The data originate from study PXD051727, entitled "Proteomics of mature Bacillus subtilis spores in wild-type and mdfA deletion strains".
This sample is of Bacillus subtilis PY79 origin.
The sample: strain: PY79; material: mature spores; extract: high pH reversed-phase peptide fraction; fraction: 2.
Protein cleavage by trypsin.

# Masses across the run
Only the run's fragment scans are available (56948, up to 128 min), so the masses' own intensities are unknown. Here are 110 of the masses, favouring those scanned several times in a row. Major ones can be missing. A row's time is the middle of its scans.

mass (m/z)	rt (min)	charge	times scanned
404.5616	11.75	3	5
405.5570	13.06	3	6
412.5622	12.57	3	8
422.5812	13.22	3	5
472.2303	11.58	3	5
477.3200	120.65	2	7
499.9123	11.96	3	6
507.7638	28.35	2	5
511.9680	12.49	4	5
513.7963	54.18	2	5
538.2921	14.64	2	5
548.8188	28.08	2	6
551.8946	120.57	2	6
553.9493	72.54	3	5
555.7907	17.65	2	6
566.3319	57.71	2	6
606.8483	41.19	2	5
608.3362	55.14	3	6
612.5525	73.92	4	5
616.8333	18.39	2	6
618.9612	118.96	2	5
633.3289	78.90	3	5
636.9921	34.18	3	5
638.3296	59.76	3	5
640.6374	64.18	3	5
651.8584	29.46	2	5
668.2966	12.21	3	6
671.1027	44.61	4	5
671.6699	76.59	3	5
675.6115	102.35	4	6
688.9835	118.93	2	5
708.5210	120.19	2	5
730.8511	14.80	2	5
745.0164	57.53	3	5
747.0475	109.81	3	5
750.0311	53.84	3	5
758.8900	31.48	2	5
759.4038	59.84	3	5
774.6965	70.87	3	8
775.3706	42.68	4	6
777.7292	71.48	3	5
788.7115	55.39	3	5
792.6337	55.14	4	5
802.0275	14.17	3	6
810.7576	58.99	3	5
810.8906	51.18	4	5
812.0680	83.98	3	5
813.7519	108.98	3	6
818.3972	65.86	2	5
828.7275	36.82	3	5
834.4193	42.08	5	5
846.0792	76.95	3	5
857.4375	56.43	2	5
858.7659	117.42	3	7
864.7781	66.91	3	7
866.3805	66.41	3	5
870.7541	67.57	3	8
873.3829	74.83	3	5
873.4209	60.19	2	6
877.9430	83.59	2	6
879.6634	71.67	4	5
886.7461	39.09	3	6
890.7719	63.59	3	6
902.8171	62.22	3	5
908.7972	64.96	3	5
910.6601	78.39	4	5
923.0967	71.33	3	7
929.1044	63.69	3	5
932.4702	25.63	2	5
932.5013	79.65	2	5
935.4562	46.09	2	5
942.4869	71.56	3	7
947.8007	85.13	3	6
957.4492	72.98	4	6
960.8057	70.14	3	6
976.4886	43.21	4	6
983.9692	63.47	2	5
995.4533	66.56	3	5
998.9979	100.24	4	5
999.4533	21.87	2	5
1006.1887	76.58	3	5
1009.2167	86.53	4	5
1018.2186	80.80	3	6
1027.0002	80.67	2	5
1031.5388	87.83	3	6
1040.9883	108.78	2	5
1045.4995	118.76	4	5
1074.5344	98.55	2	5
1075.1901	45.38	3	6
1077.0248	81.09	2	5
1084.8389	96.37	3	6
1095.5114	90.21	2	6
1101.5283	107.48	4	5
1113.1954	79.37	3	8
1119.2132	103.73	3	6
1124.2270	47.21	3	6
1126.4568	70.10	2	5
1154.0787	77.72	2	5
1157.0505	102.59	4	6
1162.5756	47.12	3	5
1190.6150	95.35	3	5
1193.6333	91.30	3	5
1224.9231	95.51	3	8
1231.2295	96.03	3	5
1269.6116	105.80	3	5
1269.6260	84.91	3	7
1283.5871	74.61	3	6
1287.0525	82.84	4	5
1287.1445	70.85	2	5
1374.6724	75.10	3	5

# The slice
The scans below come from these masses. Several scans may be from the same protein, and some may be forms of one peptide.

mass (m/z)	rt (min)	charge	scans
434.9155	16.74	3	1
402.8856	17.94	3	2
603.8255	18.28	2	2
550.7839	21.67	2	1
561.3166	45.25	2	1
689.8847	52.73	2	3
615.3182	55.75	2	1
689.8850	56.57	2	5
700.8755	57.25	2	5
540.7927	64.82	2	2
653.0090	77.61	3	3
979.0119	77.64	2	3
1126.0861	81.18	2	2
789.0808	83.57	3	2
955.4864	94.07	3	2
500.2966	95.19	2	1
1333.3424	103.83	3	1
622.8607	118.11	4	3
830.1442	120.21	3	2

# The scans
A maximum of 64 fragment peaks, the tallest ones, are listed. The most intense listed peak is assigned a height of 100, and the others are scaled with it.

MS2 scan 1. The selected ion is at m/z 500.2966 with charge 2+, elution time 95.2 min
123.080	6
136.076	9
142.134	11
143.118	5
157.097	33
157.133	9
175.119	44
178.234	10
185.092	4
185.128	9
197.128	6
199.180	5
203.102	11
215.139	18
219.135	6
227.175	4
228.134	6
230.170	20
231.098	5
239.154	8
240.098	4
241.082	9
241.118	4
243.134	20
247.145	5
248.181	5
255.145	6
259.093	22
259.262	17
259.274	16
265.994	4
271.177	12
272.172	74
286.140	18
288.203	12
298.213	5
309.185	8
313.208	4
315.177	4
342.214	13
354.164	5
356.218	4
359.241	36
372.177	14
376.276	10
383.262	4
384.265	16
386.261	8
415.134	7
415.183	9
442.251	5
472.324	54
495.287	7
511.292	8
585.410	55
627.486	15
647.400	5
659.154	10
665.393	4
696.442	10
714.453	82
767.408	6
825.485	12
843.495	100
What each peak is: 175.12 [y1]; 243.13 [b2]; 215.14 [a2]; 356.22 [b3]
Peptide call: [Acetyl]-SLLNLIER
Estimated probability: 0.30

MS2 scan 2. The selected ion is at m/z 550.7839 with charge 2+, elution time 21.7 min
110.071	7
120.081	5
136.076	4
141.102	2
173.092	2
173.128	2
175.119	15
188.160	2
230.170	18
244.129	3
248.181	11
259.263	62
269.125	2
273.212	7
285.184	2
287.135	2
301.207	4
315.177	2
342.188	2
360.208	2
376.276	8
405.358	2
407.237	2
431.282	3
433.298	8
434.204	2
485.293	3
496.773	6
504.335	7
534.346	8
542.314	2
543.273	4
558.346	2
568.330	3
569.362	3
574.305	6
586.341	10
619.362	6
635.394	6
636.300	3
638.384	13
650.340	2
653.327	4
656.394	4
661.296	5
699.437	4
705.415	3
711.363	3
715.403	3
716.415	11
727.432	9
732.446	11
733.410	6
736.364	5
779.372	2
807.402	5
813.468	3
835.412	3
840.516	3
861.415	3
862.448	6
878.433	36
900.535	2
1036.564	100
What each peak is: 230.17 [cleaved tag]; 175.12 [y1]; 586.34 [b4-CH4SO]; 273.21 [a1]; 862.45 [b6-CH4SO]; 733.41 [b5-CH4SO]; 736.36 [y6-CH4SO]; 120.08 [Imm-F]; 653.33 [y5]; 301.21 [b1]; 636.30 [y5-NH3]; 485.29 [b3-CH4SO]; 287.14 [y2-NH3]; 650.34 [b4]; 434.20 [y3-NH3]
Peptide call: [TMT6plex]-AM[Oxidation]TTFER
Estimated probability: 0.90

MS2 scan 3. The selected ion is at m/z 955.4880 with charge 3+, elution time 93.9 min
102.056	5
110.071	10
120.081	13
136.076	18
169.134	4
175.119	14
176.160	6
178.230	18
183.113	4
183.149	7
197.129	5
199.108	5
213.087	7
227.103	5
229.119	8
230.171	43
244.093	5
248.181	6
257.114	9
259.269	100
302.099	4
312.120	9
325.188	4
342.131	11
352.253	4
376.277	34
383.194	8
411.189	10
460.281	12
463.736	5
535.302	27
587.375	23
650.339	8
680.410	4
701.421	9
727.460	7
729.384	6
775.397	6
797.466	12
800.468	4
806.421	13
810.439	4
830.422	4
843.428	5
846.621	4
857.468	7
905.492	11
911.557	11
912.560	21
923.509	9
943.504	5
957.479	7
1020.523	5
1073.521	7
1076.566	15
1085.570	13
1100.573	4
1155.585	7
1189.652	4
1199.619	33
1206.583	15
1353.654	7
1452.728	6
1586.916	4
What each peak is: 230.17 [cleaved tag]; 1076.57 [y10]; 175.12 [y1]; 460.28 [b2]; 1073.52 [b8]; 775.40 [y7]; 729.38 [b5]; 102.06 [Imm-E]; 843.43 [b6]; 1189.65 [y11]
Peptide call: [TMT6plex]-VMPGDNTEM[Oxidation]NVELISTIAIEEGTR
Estimated probability: 0.85

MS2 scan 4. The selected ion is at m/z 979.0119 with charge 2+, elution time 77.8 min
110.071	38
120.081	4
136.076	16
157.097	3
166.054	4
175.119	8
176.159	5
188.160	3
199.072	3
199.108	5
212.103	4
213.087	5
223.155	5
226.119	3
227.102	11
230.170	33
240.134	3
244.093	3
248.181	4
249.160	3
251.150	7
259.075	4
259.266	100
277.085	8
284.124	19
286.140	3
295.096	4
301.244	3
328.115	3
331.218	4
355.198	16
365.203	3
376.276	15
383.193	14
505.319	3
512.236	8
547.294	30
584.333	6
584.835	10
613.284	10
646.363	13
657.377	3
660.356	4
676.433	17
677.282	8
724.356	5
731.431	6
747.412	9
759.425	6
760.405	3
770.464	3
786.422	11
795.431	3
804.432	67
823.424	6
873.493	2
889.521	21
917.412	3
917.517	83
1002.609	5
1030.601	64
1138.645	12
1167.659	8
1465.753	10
What each peak is: 917.52 [b7]; 804.43 [b6]; 1030.60 [b8]; 110.07 [Imm-H]; 230.17 [cleaved tag]; 547.29 [b3]; 889.52 [a7]; 284.12 [internal PEG]; 383.19 [internal PEGV]; 646.36 [b4]; 786.42 [b6-H2O]; 227.10 [internal PE]; 613.28 [y6-CH4SO]; 747.41 [b5]; 512.24 [internal PEGVE]; 1167.66 [b9]; 277.09 [y2-H2O]; 677.28 [y6]; 251.15 [internal IH]; 584.33 [b9++]; 1002.61 [a8]; 223.16 [internal IH-CO]; 199.11 [internal PE-CO]; 166.05 [y1]; 331.22 [b1]; 295.10 [y2]; 157.10 [internal GV]; 286.14 [internal EGV]
Peptide call: [TMT6plex]-TTDVTGIIHLPEGVEM[Oxidation]
Estimated probability: 0.99

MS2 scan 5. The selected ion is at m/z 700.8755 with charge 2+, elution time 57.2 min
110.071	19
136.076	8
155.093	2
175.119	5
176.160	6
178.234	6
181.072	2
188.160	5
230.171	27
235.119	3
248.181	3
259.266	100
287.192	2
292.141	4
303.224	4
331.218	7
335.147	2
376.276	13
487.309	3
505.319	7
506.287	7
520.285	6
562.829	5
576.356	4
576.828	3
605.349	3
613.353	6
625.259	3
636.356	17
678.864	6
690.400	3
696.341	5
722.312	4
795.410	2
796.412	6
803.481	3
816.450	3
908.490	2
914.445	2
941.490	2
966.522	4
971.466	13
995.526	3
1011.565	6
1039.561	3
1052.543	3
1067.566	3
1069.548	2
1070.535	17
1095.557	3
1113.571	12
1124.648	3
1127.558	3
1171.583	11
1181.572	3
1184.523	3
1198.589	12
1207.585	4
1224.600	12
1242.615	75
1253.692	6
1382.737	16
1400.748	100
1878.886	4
What each peak is: -
Peptide call: not identified

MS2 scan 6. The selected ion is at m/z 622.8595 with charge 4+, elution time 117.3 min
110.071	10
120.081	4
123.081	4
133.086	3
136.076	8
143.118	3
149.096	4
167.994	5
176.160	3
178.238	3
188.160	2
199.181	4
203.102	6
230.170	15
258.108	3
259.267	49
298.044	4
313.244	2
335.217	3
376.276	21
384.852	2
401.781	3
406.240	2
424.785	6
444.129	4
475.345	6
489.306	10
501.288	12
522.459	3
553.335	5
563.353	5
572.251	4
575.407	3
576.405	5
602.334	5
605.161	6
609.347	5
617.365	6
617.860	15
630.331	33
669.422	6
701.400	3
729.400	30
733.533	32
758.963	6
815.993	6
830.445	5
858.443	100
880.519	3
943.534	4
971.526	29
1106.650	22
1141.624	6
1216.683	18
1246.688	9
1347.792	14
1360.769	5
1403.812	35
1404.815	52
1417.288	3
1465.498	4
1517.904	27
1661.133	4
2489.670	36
What each peak is: 858.44 [b6]; 1404.82 [y8]; 630.33 [b4]; 733.53 [y2]; 729.40 [b5]; 971.53 [b7]; 1517.90 [y9]; 1106.65 [y5]; 376.28 [y1]; 230.17 [cleaved tag]; 617.86 [y6++]; 1347.79 [y7]; 501.29 [b3]; 489.31 [y4++]; 815.99 [y10++]; 1141.62 [b9]; 424.79 [y3++]; 602.33 [a4]; 609.35 [y6-NH3++]; 830.45 [a6]; 943.53 [a7]; 880.52 [y11++]; 258.11 [internal QE]; 701.40 [a5]
Peptide call: [TMT6plex]-VGDEVEIIGLQEEN[Deamidated]K[TMT6plex]K[TMT6plex]
Estimated probability: 0.99

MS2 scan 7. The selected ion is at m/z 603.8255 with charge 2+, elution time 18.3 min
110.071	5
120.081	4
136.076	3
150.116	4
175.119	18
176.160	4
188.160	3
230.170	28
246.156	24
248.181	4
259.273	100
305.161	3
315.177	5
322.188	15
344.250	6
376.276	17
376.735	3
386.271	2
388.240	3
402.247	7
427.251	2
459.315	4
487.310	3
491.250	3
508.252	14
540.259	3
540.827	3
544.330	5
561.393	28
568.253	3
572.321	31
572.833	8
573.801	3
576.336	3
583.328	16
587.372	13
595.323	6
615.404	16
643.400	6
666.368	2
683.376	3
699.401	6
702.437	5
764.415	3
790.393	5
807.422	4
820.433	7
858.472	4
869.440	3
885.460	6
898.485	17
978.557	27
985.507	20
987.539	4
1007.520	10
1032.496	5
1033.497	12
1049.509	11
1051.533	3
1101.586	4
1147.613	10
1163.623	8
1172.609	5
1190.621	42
What each peak is: 230.17 [cleaved tag]; 175.12 [y1]; 322.19 [y2]; 508.25 [y4]; 885.46 [b6]; 699.40 [b4]; 120.08 [Imm-F]; 305.16 [y2-NH3]; 386.27 [b1]
Peptide call: [TMT6plex]-RTPDGEFR
Estimated probability: 0.90

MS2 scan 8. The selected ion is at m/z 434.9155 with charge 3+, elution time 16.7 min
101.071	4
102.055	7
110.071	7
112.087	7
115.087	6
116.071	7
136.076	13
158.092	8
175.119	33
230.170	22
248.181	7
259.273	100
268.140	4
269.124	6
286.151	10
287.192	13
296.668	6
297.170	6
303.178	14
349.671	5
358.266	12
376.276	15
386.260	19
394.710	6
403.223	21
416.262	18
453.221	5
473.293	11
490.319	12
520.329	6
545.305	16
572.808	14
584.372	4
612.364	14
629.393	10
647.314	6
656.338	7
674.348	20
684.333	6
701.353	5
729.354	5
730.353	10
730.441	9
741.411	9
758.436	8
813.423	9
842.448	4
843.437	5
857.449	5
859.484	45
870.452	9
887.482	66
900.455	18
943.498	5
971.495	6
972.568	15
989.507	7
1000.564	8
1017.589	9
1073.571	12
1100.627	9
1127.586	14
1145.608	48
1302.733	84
What each peak is: 1302.73 [precursor]; 887.48 [b6]; 859.48 [a6]; 175.12 [y1]; 230.17 [cleaved tag]; 674.35 [y5]; 386.26 [b2]; 416.26 [y3]; 900.46 [y7-NH3]; 545.31 [y4]; 972.57 [a7]; 303.18 [y2]; 612.36 [b4-NH3]; 287.19 [b1]; 358.27 [a2]; 473.29 [b3]; 629.39 [b4]; 286.15 [y2-NH3]; 870.45 [b6-NH3]; 741.41 [b5-NH3]; 730.44 [a5]; 813.42 [y6-NH3]; 158.09 [y1-NH3]; 758.44 [b5]; 1000.56 [b7]; 102.06 [Imm-E]; 112.09 [Imm-R-NH3]; 656.34 [y5-H2O]; 101.07 [Imm-Q]
Peptide call: [TMT6plex]-GVSREEIQR
Estimated probability: 0.99

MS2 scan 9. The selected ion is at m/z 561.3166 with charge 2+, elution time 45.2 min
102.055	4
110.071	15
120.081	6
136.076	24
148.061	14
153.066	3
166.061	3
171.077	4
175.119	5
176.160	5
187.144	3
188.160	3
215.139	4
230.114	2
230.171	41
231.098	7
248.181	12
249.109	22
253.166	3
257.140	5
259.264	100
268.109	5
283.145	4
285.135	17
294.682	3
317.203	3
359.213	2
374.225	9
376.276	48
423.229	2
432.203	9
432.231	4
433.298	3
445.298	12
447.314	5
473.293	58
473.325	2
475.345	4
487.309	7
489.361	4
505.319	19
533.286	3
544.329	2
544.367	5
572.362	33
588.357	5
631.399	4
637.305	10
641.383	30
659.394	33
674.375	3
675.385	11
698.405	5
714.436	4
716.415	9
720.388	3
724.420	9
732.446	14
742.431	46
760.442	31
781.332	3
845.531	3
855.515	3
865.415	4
What each peak is: 473.29 [b3]; 742.43 [b6-H2O]; 230.17 [cleaved tag]; 572.36 [b4]; 659.39 [b5]; 760.44 [b6]; 641.38 [b5-H2O]; 249.11 [y2]; 732.45 [a6]; 148.06 [y1]; 445.30 [a3]; 374.23 [b2]; 231.10 [y2-H2O]; 544.37 [a4]; 102.06 [Imm-E]; 631.40 [a5]; 855.52 [b7-H2O]; 317.20 [b1]
Peptide call: [TMT6plex]-SGVVSTITE
Estimated probability: 0.99

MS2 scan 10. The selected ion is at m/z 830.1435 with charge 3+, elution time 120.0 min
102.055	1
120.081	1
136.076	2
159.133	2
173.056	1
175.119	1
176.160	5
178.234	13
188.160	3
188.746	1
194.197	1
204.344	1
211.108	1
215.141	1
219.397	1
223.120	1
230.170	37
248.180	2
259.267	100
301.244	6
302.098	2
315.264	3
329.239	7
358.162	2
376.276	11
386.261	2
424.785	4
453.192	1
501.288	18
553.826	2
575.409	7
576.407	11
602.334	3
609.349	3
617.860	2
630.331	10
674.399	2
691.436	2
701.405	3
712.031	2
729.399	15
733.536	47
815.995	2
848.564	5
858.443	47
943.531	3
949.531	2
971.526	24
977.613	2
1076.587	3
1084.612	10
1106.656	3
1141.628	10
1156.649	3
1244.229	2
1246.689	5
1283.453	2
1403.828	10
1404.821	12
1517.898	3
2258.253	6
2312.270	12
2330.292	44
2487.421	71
The same neutral mass as scan 6, in a different charge state, but 3 min later. Shared peaks include that scan's y1, y2, y3++, y5, y6++, y8, y9 and y10++.
What each peak is: 733.54 [y2]; 858.44 [b6]; 230.17 [cleaved tag]; 971.53 [b7]; 501.29 [b3]; 729.40 [b5]; 1404.82 [y8]; 376.28 [y1]; 1084.61 [b8]; 630.33 [b4]; 1141.63 [b9]; 329.24 [b1]; 301.24 [a1]; 848.56 [y3]; 424.79 [y3++]; 943.53 [a7]; 1106.66 [y5]; 701.41 [a5]; 602.33 [a4]; 609.35 [y6-NH3++]; 1517.90 [y9]; 977.61 [y4]; 386.26 [b2]; 674.40 [y7++]; 302.10 [internal GDE]; 358.16 [internal EVE]; 553.83 [y5++]; 617.86 [y6++]; 816.00 [y10++]; 102.06 [Imm-E]
Peptide call: [TMT6plex]-VGDEVEIIGLQEEN[Deamidated]K[TMT6plex]K[TMT6plex]
Estimated probability: 0.99

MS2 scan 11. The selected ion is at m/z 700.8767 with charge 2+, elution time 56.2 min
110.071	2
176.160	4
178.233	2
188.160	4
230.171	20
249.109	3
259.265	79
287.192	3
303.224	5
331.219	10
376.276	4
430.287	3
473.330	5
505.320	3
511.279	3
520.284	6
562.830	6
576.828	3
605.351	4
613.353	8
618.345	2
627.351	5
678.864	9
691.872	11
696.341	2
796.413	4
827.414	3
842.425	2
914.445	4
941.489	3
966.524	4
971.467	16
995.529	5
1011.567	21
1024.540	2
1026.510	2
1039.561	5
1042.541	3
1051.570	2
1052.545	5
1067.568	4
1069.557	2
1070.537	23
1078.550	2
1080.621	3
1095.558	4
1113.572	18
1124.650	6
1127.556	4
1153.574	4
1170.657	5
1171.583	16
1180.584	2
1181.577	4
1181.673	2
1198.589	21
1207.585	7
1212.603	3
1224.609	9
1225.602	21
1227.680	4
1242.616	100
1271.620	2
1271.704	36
What each peak is: -
Peptide call: no reliable match

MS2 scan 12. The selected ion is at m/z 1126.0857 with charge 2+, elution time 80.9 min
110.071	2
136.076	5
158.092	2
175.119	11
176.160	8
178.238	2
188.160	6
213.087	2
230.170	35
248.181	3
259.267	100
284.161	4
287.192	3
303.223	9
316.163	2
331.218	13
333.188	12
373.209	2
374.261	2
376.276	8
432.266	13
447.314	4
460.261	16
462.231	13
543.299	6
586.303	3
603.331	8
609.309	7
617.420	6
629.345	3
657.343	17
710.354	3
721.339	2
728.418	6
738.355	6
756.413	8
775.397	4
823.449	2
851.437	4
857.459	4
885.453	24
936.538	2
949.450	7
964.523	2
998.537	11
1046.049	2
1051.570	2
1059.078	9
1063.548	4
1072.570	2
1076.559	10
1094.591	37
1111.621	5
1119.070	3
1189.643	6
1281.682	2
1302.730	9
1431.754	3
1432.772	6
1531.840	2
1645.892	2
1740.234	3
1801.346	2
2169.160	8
Compared with scan 3, this peptide measures about 613.29 Da lighter. The peaks in common include that scan's y1, y7, y10 and y11.
What each peak is: 230.17 [cleaved tag]; 885.45 [b6-CH4SO]; 657.34 [b4-CH4SO]; 460.26 [b2]; 432.27 [a2]; 331.22 [b1]; 462.23 [y4]; 333.19 [y3]; 175.12 [y1]; 998.54 [b7-CH4SO]; 1076.56 [y10]; 1302.73 [y12]; 303.22 [a1]; 756.41 [b5-CH4SO]; 949.45 [b6]; 1189.64 [y11]; 543.30 [b3-CH4SO]; 1111.62 [b8-CH4SO]; 775.40 [y7]; 721.34 [b4]; 158.09 [y1-NH3]; 316.16 [y3-NH3]; 373.21 [internal STIA]
Peptide call: [TMT6plex]-TEM[Oxidation]NVELISTIAIEEGTR
Estimated probability: 0.99

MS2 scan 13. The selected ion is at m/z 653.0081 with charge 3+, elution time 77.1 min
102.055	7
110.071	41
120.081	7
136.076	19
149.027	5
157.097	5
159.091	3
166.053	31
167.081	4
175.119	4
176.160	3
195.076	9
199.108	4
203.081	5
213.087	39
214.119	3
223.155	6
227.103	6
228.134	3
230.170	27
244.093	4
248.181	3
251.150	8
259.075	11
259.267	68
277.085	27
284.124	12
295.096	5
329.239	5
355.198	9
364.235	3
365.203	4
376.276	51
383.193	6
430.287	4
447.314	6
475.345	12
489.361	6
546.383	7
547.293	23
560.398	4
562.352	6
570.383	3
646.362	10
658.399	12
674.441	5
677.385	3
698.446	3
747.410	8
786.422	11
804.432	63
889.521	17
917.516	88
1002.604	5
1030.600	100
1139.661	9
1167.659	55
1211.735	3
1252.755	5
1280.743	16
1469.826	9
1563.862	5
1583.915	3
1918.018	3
Same neutral mass as scan 4, in a different charge state. Shared peaks include scan 4's b4, b5, b6, b7, b8, b9, y1 and y2.
What each peak is: 1030.60 [b8]; 917.52 [b7]; 804.43 [b6]; 1167.66 [b9]; 110.07 [Imm-H]; 166.05 [y1]; 230.17 [cleaved tag]; 277.09 [y2-H2O]; 547.29 [b3]; 889.52 [a7]; 1280.74 [b10]; 284.12 [internal PEG]; 786.42 [b6-H2O]; 646.36 [b4]; 1139.66 [a9]; 747.41 [b5]; 251.15 [internal IH]; 102.06 [Imm-E]; 227.10 [internal PE]; 223.16 [internal IH-CO]; 383.19 [internal PEGV]; 295.10 [y2]; 1002.60 [a8]; 1252.76 [a10]; 157.10 [internal GV]; 1563.86 [b13]; 199.11 [internal PE-CO]; 364.24 [internal IIH]
Peptide call: [TMT6plex]-TTDVTGIIHLPEGVEM[Oxidation]
Estimated probability: 0.99

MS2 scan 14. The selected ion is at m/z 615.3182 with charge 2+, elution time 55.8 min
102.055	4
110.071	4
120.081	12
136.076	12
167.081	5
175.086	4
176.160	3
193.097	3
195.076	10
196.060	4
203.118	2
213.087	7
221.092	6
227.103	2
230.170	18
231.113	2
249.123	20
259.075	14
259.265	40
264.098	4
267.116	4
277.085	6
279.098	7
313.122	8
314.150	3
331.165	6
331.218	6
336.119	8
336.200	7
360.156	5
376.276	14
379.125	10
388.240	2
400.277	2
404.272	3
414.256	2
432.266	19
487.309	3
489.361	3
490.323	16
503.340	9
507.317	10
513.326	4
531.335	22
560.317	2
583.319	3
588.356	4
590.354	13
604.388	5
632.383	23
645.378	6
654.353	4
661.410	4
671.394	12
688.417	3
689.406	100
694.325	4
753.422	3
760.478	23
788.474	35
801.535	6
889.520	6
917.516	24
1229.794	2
What each peak is: 689.41 [b5]; 788.47 [b6]; 917.52 [b7]; 760.48 [a6]; 632.38 [b4]; 531.34 [b3]; 249.12 [y2-CH4SO]; 432.27 [b2]; 230.17 [cleaved tag]; 259.08 [internal EM[Oxidation]-H2O]; 671.39 [b5-H2O]; 120.08 [Imm-F]; 503.34 [a3]; 313.12 [y2]; 331.22 [b1]; 889.52 [a7]; 277.09 [internal EM[Oxidation]]; 604.39 [a4]; 102.06 [Imm-E]; 661.41 [a5]; 513.33 [b3-H2O]; 583.32 [precursor-CH4SO++]; 404.27 [a2]; 414.26 [b2-H2O]
Peptide call: [TMT6plex]-TTVTGVEM[Oxidation]F
Estimated probability: 0.99

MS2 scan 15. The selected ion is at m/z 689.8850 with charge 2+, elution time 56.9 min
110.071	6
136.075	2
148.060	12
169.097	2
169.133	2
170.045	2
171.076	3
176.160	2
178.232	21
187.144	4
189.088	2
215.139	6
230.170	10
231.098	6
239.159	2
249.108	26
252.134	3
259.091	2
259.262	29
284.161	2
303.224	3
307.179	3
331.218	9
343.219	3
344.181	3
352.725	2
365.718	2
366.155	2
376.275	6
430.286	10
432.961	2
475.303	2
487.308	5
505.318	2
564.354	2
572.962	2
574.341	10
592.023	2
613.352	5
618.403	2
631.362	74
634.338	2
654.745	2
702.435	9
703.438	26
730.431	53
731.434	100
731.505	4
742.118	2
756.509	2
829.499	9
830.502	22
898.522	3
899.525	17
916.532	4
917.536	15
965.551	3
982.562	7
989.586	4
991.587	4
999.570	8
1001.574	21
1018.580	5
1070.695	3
Compared with scan 9, this peptide measures about 257.14 Da heavier. Shared peaks include scan 9's y1 and y2. Moved by the same mass: scan 9's b1 to 574.34 (b4 here), b2 to 631.36 (b5 here), b3 to 730.43 (b6 here), b4 to 829.50 (b7 here), b5 to 916.53 (b8 here).
What each peak is: 631.36 [b5]; 730.43 [b6]; 249.11 [y2]; 148.06 [y1]; 230.17 [cleaved tag]; 430.29 [b2]; 574.34 [b4]; 829.50 [b7]; 702.44 [a6]; 331.22 [b1]; 999.57 [b9-H2O]; 231.10 [y2-H2O]; 487.31 [b3]; 613.35 [b5-H2O]; 916.53 [b8]; 303.22 [a1]; 344.18 [y3-H2O]; 898.52 [b8-H2O]
Peptide call: [TMT6plex]-TVGSGVVSTITE
Estimated probability: 0.99

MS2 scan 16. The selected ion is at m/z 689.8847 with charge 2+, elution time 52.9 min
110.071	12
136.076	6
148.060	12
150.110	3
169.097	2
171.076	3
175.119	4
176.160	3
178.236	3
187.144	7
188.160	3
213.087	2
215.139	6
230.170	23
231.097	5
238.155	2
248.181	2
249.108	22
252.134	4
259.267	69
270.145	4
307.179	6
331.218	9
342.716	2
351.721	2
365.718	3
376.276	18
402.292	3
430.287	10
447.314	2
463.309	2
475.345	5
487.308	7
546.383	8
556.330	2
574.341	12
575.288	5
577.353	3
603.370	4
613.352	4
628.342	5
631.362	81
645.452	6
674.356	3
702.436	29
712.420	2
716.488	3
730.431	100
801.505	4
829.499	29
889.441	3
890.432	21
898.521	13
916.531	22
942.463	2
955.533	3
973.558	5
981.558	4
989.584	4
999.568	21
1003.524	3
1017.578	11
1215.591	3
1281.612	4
Same precursor as scan 15, but 4 min earlier. Recurring here: scan 15's b3, b4, b5, b6, b7, b8, y1 and y2.
What each peak is: 730.43 [b6]; 631.36 [b5]; 702.44 [a6]; 829.50 [b7]; 230.17 [cleaved tag]; 916.53 [b8]; 249.11 [y2]; 999.57 [b9-H2O]; 898.52 [b8-H2O]; 574.34 [b4]; 148.06 [y1]; 1017.58 [b9]; 430.29 [b2]; 331.22 [b1]; 187.14 [internal TI-CO]; 487.31 [b3]; 215.14 [internal TI]; 231.10 [y2-H2O]; 603.37 [a5]; 989.58 [a9]; 613.35 [b5-H2O]; 801.51 [a7]; 402.29 [a2]; 556.33 [b4-H2O]; 712.42 [b6-H2O]
Peptide call: [TMT6plex]-TVGSGVVSTITE
Estimated probability: 0.99

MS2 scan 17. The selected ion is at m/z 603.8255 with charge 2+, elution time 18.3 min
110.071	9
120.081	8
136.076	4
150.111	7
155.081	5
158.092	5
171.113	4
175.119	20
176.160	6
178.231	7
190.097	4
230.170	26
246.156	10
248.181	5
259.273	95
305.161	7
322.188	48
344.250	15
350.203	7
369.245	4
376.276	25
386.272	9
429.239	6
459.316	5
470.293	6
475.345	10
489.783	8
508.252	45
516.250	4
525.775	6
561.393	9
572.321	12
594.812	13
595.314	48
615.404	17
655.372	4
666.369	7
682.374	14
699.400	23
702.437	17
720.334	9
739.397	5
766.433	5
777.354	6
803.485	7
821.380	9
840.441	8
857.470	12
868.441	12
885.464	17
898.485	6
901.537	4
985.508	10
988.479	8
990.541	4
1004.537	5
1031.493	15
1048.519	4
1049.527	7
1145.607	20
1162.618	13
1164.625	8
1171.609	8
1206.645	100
Same precursor as scan 7 and at about the same time. The peaks in common include scan 7's b1, b4, b6, y1, y2 and y4.
What each peak is: 1206.65 [precursor]; 595.31 [precursor-NH3++]; 322.19 [y2]; 508.25 [y4]; 230.17 [cleaved tag]; 699.40 [b4]; 175.12 [y1]; 885.46 [b6]; 682.37 [b4-NH3]; 868.44 [b6-NH3]; 857.47 [a6]; 386.27 [b1]; 821.38 [y7]; 720.33 [y6]; 120.08 [Imm-F]; 350.20 [b4++]; 305.16 [y2-NH3]; 470.29 [b2-NH3]; 158.09 [y1-NH3]; 739.40 [b5-NH3]
Peptide call: [TMT6plex]-RTPDGEFR
Estimated probability: 0.99

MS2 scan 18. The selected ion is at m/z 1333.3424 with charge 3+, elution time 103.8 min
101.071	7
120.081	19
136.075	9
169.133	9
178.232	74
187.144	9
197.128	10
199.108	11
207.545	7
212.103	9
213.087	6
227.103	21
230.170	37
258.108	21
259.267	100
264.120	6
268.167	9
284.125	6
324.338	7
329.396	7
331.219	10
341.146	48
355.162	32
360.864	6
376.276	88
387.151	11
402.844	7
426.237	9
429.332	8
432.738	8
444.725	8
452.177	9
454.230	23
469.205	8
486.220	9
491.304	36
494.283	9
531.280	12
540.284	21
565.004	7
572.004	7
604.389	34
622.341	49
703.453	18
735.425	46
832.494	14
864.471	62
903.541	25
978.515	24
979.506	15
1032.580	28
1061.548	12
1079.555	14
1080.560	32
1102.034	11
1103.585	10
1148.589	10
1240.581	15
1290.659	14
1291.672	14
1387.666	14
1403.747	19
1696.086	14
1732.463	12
What each peak is: 376.28 [y1]; 864.47 [b5]; 622.34 [b3]; 341.15 [internal NPE]; 735.43 [b4]; 230.17 [cleaved tag]; 491.30 [y2]; 604.39 [y3]; 355.16 [internal PEQ]; 1080.56 [b7 iso1]; 1032.58 [y7]; 903.54 [y6]; 978.52 [b6]; 454.23 [internal INPE]; 258.11 [internal EQ]; 227.10 [internal PE]; 1403.75 [y10]; 120.08 [Imm-F]; 703.45 [y4]; 1291.67 [y9 iso1]; 1079.56 [b7]; 832.49 [y5]; 1290.66 [y9]; 1061.55 [b7-H2O]; 199.11 [internal PE-CO]; 331.22 [b1]; 494.28 [b2]; 212.10 [internal NP]; 426.24 [internal TINP]; 136.08 [Imm-Y]; 469.21 [internal NPEQ]; 101.07 [Imm-Q]; 213.09 [internal PD]
Peptide call: [TMT6plex]-TYQLENTC[Carbamidomethyl]FATINPEQPDQLLEEEAEVIDK[TMT6plex] with an M+2 precursor
Estimated probability: 0.95

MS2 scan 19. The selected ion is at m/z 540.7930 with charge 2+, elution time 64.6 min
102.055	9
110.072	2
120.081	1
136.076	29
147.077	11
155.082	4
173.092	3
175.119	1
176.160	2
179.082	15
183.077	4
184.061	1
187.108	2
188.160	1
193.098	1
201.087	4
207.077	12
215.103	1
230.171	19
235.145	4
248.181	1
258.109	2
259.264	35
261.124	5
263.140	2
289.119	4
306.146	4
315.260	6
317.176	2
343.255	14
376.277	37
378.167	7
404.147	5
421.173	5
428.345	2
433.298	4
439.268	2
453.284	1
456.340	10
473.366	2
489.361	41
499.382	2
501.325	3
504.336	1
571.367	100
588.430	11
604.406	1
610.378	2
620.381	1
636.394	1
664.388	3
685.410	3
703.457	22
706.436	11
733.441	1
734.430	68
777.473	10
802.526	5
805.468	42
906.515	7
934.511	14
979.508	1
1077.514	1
What each peak is: 571.37 [b3]; 734.43 [b4]; 805.47 [b5]; 136.08 [Imm-Y]; 230.17 [cleaved tag]; 343.26 [b1]; 934.51 [b6]; 706.44 [a4]; 147.08 [y2]; 456.34 [b2]; 777.47 [a5]; 102.06 [Imm-E]; 906.52 [a6]; 315.26 [a1]; 201.09 [internal AE]; 183.08 [internal AE-H2O]; 173.09 [internal AE-CO]; 428.35 [a2]; 258.11 [y3-H2O]
Peptide call: [TMT6plex]-LLDYAEAG
Estimated probability: 0.98

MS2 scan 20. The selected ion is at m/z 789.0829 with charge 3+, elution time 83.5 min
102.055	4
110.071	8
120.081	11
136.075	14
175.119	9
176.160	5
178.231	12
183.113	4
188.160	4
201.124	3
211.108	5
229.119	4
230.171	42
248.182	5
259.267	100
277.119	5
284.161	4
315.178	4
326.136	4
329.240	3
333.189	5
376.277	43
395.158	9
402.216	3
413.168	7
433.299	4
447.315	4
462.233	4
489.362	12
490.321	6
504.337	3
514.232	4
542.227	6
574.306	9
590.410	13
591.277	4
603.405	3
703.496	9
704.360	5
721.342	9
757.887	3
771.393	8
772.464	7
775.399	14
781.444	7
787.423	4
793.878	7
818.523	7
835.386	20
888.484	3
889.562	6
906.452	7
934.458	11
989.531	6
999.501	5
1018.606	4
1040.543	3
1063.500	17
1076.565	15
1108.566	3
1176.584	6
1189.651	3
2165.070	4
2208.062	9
Relative to scan 12, the neutral mass is about 114.07 Da heavier. The peaks in common include that scan's y1, y3, y4, y7, y10 and y11. Moved by the same mass: that scan's b6 to 1063.50 (b7 here).
What each peak is: 230.17 [cleaved tag]; 835.39 [b5]; 1063.50 [b7]; 1076.57 [y10]; 775.40 [y7]; 934.46 [b6]; 721.34 [b4]; 175.12 [y1]; 574.31 [b3]; 771.39 [b5-CH4SO]; 989.53 [y9]; 1176.58 [b8]; 704.36 [y6]; 333.19 [y3]; 999.50 [b7-CH4SO]; 591.28 [y5]; 102.06 [Imm-E]; 462.23 [y4]; 315.18 [y3-H2O]; 1189.65 [y11]; 888.48 [y8]
Peptide call: [TMT6plex]-NTEM[Oxidation]NVELISTIAIEEGTR
Estimated probability: 0.90

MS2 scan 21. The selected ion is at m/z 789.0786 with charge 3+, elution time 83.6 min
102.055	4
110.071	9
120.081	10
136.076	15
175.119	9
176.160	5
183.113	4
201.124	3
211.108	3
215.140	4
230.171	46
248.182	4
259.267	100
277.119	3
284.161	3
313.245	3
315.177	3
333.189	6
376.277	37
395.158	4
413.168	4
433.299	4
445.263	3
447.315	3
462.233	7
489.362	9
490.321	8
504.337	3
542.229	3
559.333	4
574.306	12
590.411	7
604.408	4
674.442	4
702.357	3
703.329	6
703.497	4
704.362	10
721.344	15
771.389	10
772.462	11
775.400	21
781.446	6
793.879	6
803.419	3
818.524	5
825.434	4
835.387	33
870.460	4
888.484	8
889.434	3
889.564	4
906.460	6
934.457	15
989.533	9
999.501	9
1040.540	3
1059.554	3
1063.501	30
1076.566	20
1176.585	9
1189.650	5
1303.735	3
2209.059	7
Same precursor as scan 20 and at about the same time. Recurring here: scan 20's y3, y4, y6, y7, y8, y9, y10 and y11.
What each peak is: 230.17 [cleaved tag]; 835.39 [b5]; 1063.50 [b7]; 775.40 [y7]; 1076.57 [y10]; 934.46 [b6]; 721.34 [b4]; 574.31 [b3]; 704.36 [y6]; 771.39 [b5-CH4SO]; 989.53 [y9]; 175.12 [y1]; 999.50 [b7-CH4SO]; 1176.59 [b8]; 888.48 [y8]; 462.23 [y4]; 906.46 [a6]; 703.33 [b4-H2O]; 333.19 [y3]; 1189.65 [y11]; 102.06 [Imm-E]; 870.46 [b6-CH4SO]; 315.18 [y3-H2O]; 445.26 [b2]
Peptide call: [TMT6plex]-NTEM[Oxidation]NVELISTIAIEEGTR
Estimated probability: 0.99

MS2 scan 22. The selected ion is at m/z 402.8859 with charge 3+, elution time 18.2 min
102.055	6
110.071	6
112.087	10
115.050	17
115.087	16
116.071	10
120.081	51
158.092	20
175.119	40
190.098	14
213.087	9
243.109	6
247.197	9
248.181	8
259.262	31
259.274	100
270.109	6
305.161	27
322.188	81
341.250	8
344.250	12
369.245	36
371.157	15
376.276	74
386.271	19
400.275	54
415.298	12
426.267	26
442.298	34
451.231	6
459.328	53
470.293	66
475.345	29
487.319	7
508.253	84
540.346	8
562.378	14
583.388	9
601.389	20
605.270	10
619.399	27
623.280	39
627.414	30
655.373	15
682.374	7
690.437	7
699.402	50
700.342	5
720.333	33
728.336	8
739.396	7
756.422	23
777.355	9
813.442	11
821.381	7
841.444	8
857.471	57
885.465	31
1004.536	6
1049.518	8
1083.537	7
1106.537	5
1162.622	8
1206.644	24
The same neutral mass as scan 7, at another charge and at about the same time. Shared peaks include that scan's b1, b4, b6, y1, y2 and y4.
What each peak is: 508.25 [y4]; 322.19 [y2]; 470.29 [b2-NH3]; 857.47 [a6]; 459.33 [a2]; 120.08 [Imm-F]; 699.40 [b4]; 175.12 [y1]; 623.28 [y5]; 720.33 [y6]; 885.47 [b6]; 305.16 [y2-NH3]; 1206.64 [precursor]; 756.42 [b5]; 158.09 [y1-NH3]; 386.27 [b1]; 371.16 [internal TPDG]; 112.09 [Imm-R-NH3]; 605.27 [y5-H2O]; 213.09 [internal PD]; 682.37 [b4-NH3]; 739.40 [b5-NH3]; 487.32 [b2]; 821.38 [y7]; 102.06 [Imm-E]; 451.23 [y3]; 270.11 [internal PDG]
Peptide call: [TMT6plex]-RTPDGEFR
Estimated probability: 0.99

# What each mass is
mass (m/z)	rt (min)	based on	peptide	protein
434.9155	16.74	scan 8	[TMT6plex]-GVSREEIQR	tuf
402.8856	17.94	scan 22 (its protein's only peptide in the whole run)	[TMT6plex]-RTPDGEFR	spoVG (rests on one peptide)
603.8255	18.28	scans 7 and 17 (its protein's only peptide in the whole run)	[TMT6plex]-RTPDGEFR	spoVG (rests on one peptide)
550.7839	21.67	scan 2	[TMT6plex]-AM[Oxidation]TTFER	fbp
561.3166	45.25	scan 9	[TMT6plex]-SGVVSTITE	tuf
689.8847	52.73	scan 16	[TMT6plex]-TVGSGVVSTITE	tuf
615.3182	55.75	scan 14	[TMT6plex]-TTVTGVEM[Oxidation]F	tuf
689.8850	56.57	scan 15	[TMT6plex]-TVGSGVVSTITE	tuf
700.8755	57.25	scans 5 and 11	unlabelled	-
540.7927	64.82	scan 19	[TMT6plex]-LLDYAEAG	tuf
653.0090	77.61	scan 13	[TMT6plex]-TTDVTGIIHLPEGVEM[Oxidation]	tuf
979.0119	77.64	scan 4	[TMT6plex]-TTDVTGIIHLPEGVEM[Oxidation]	tuf
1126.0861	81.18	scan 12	[TMT6plex]-TEM[Oxidation]NVELISTIAIEEGTR	tuf
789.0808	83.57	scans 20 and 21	[TMT6plex]-NTEM[Oxidation]NVELISTIAIEEGTR	tuf
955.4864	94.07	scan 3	[TMT6plex]-VMPGDNTEM[Oxidation]NVELISTIAIEEGTR	tuf
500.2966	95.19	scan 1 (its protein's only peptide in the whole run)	[Acetyl]-SLLNLIER (only a guess)	gp17, if the peptide is right (rests on one peptide)
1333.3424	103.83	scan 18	[TMT6plex]-TYQLENTC[Carbamidomethyl]FATINPEQPDQLLEEEAEVIDK[TMT6plex] with an M+2 precursor	fbp
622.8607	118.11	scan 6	[TMT6plex]-VGDEVEIIGLQEEN[Deamidated]K[TMT6plex]K[TMT6plex]	tuf
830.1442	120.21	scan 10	[TMT6plex]-VGDEVEIIGLQEEN[Deamidated]K[TMT6plex]K[TMT6plex]	tuf

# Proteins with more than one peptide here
- Scans 2 and 18: 2 peptides of Fructose-1,6-bisphosphatase class 3 (fbp, Q45597). These scans cover residues 347-376 and 479-485 of its 641 residues.
- Scans 3, 4, 6, 8, 9, 10, 12, 13, 14, 15, 16, 19, 20 and 21: 10 peptides of Elongation factor Tu (tuf, P33166). These scans cover residues 240-264, 267-274, 283-291, 337-376 and 385-396 of its 396 residues.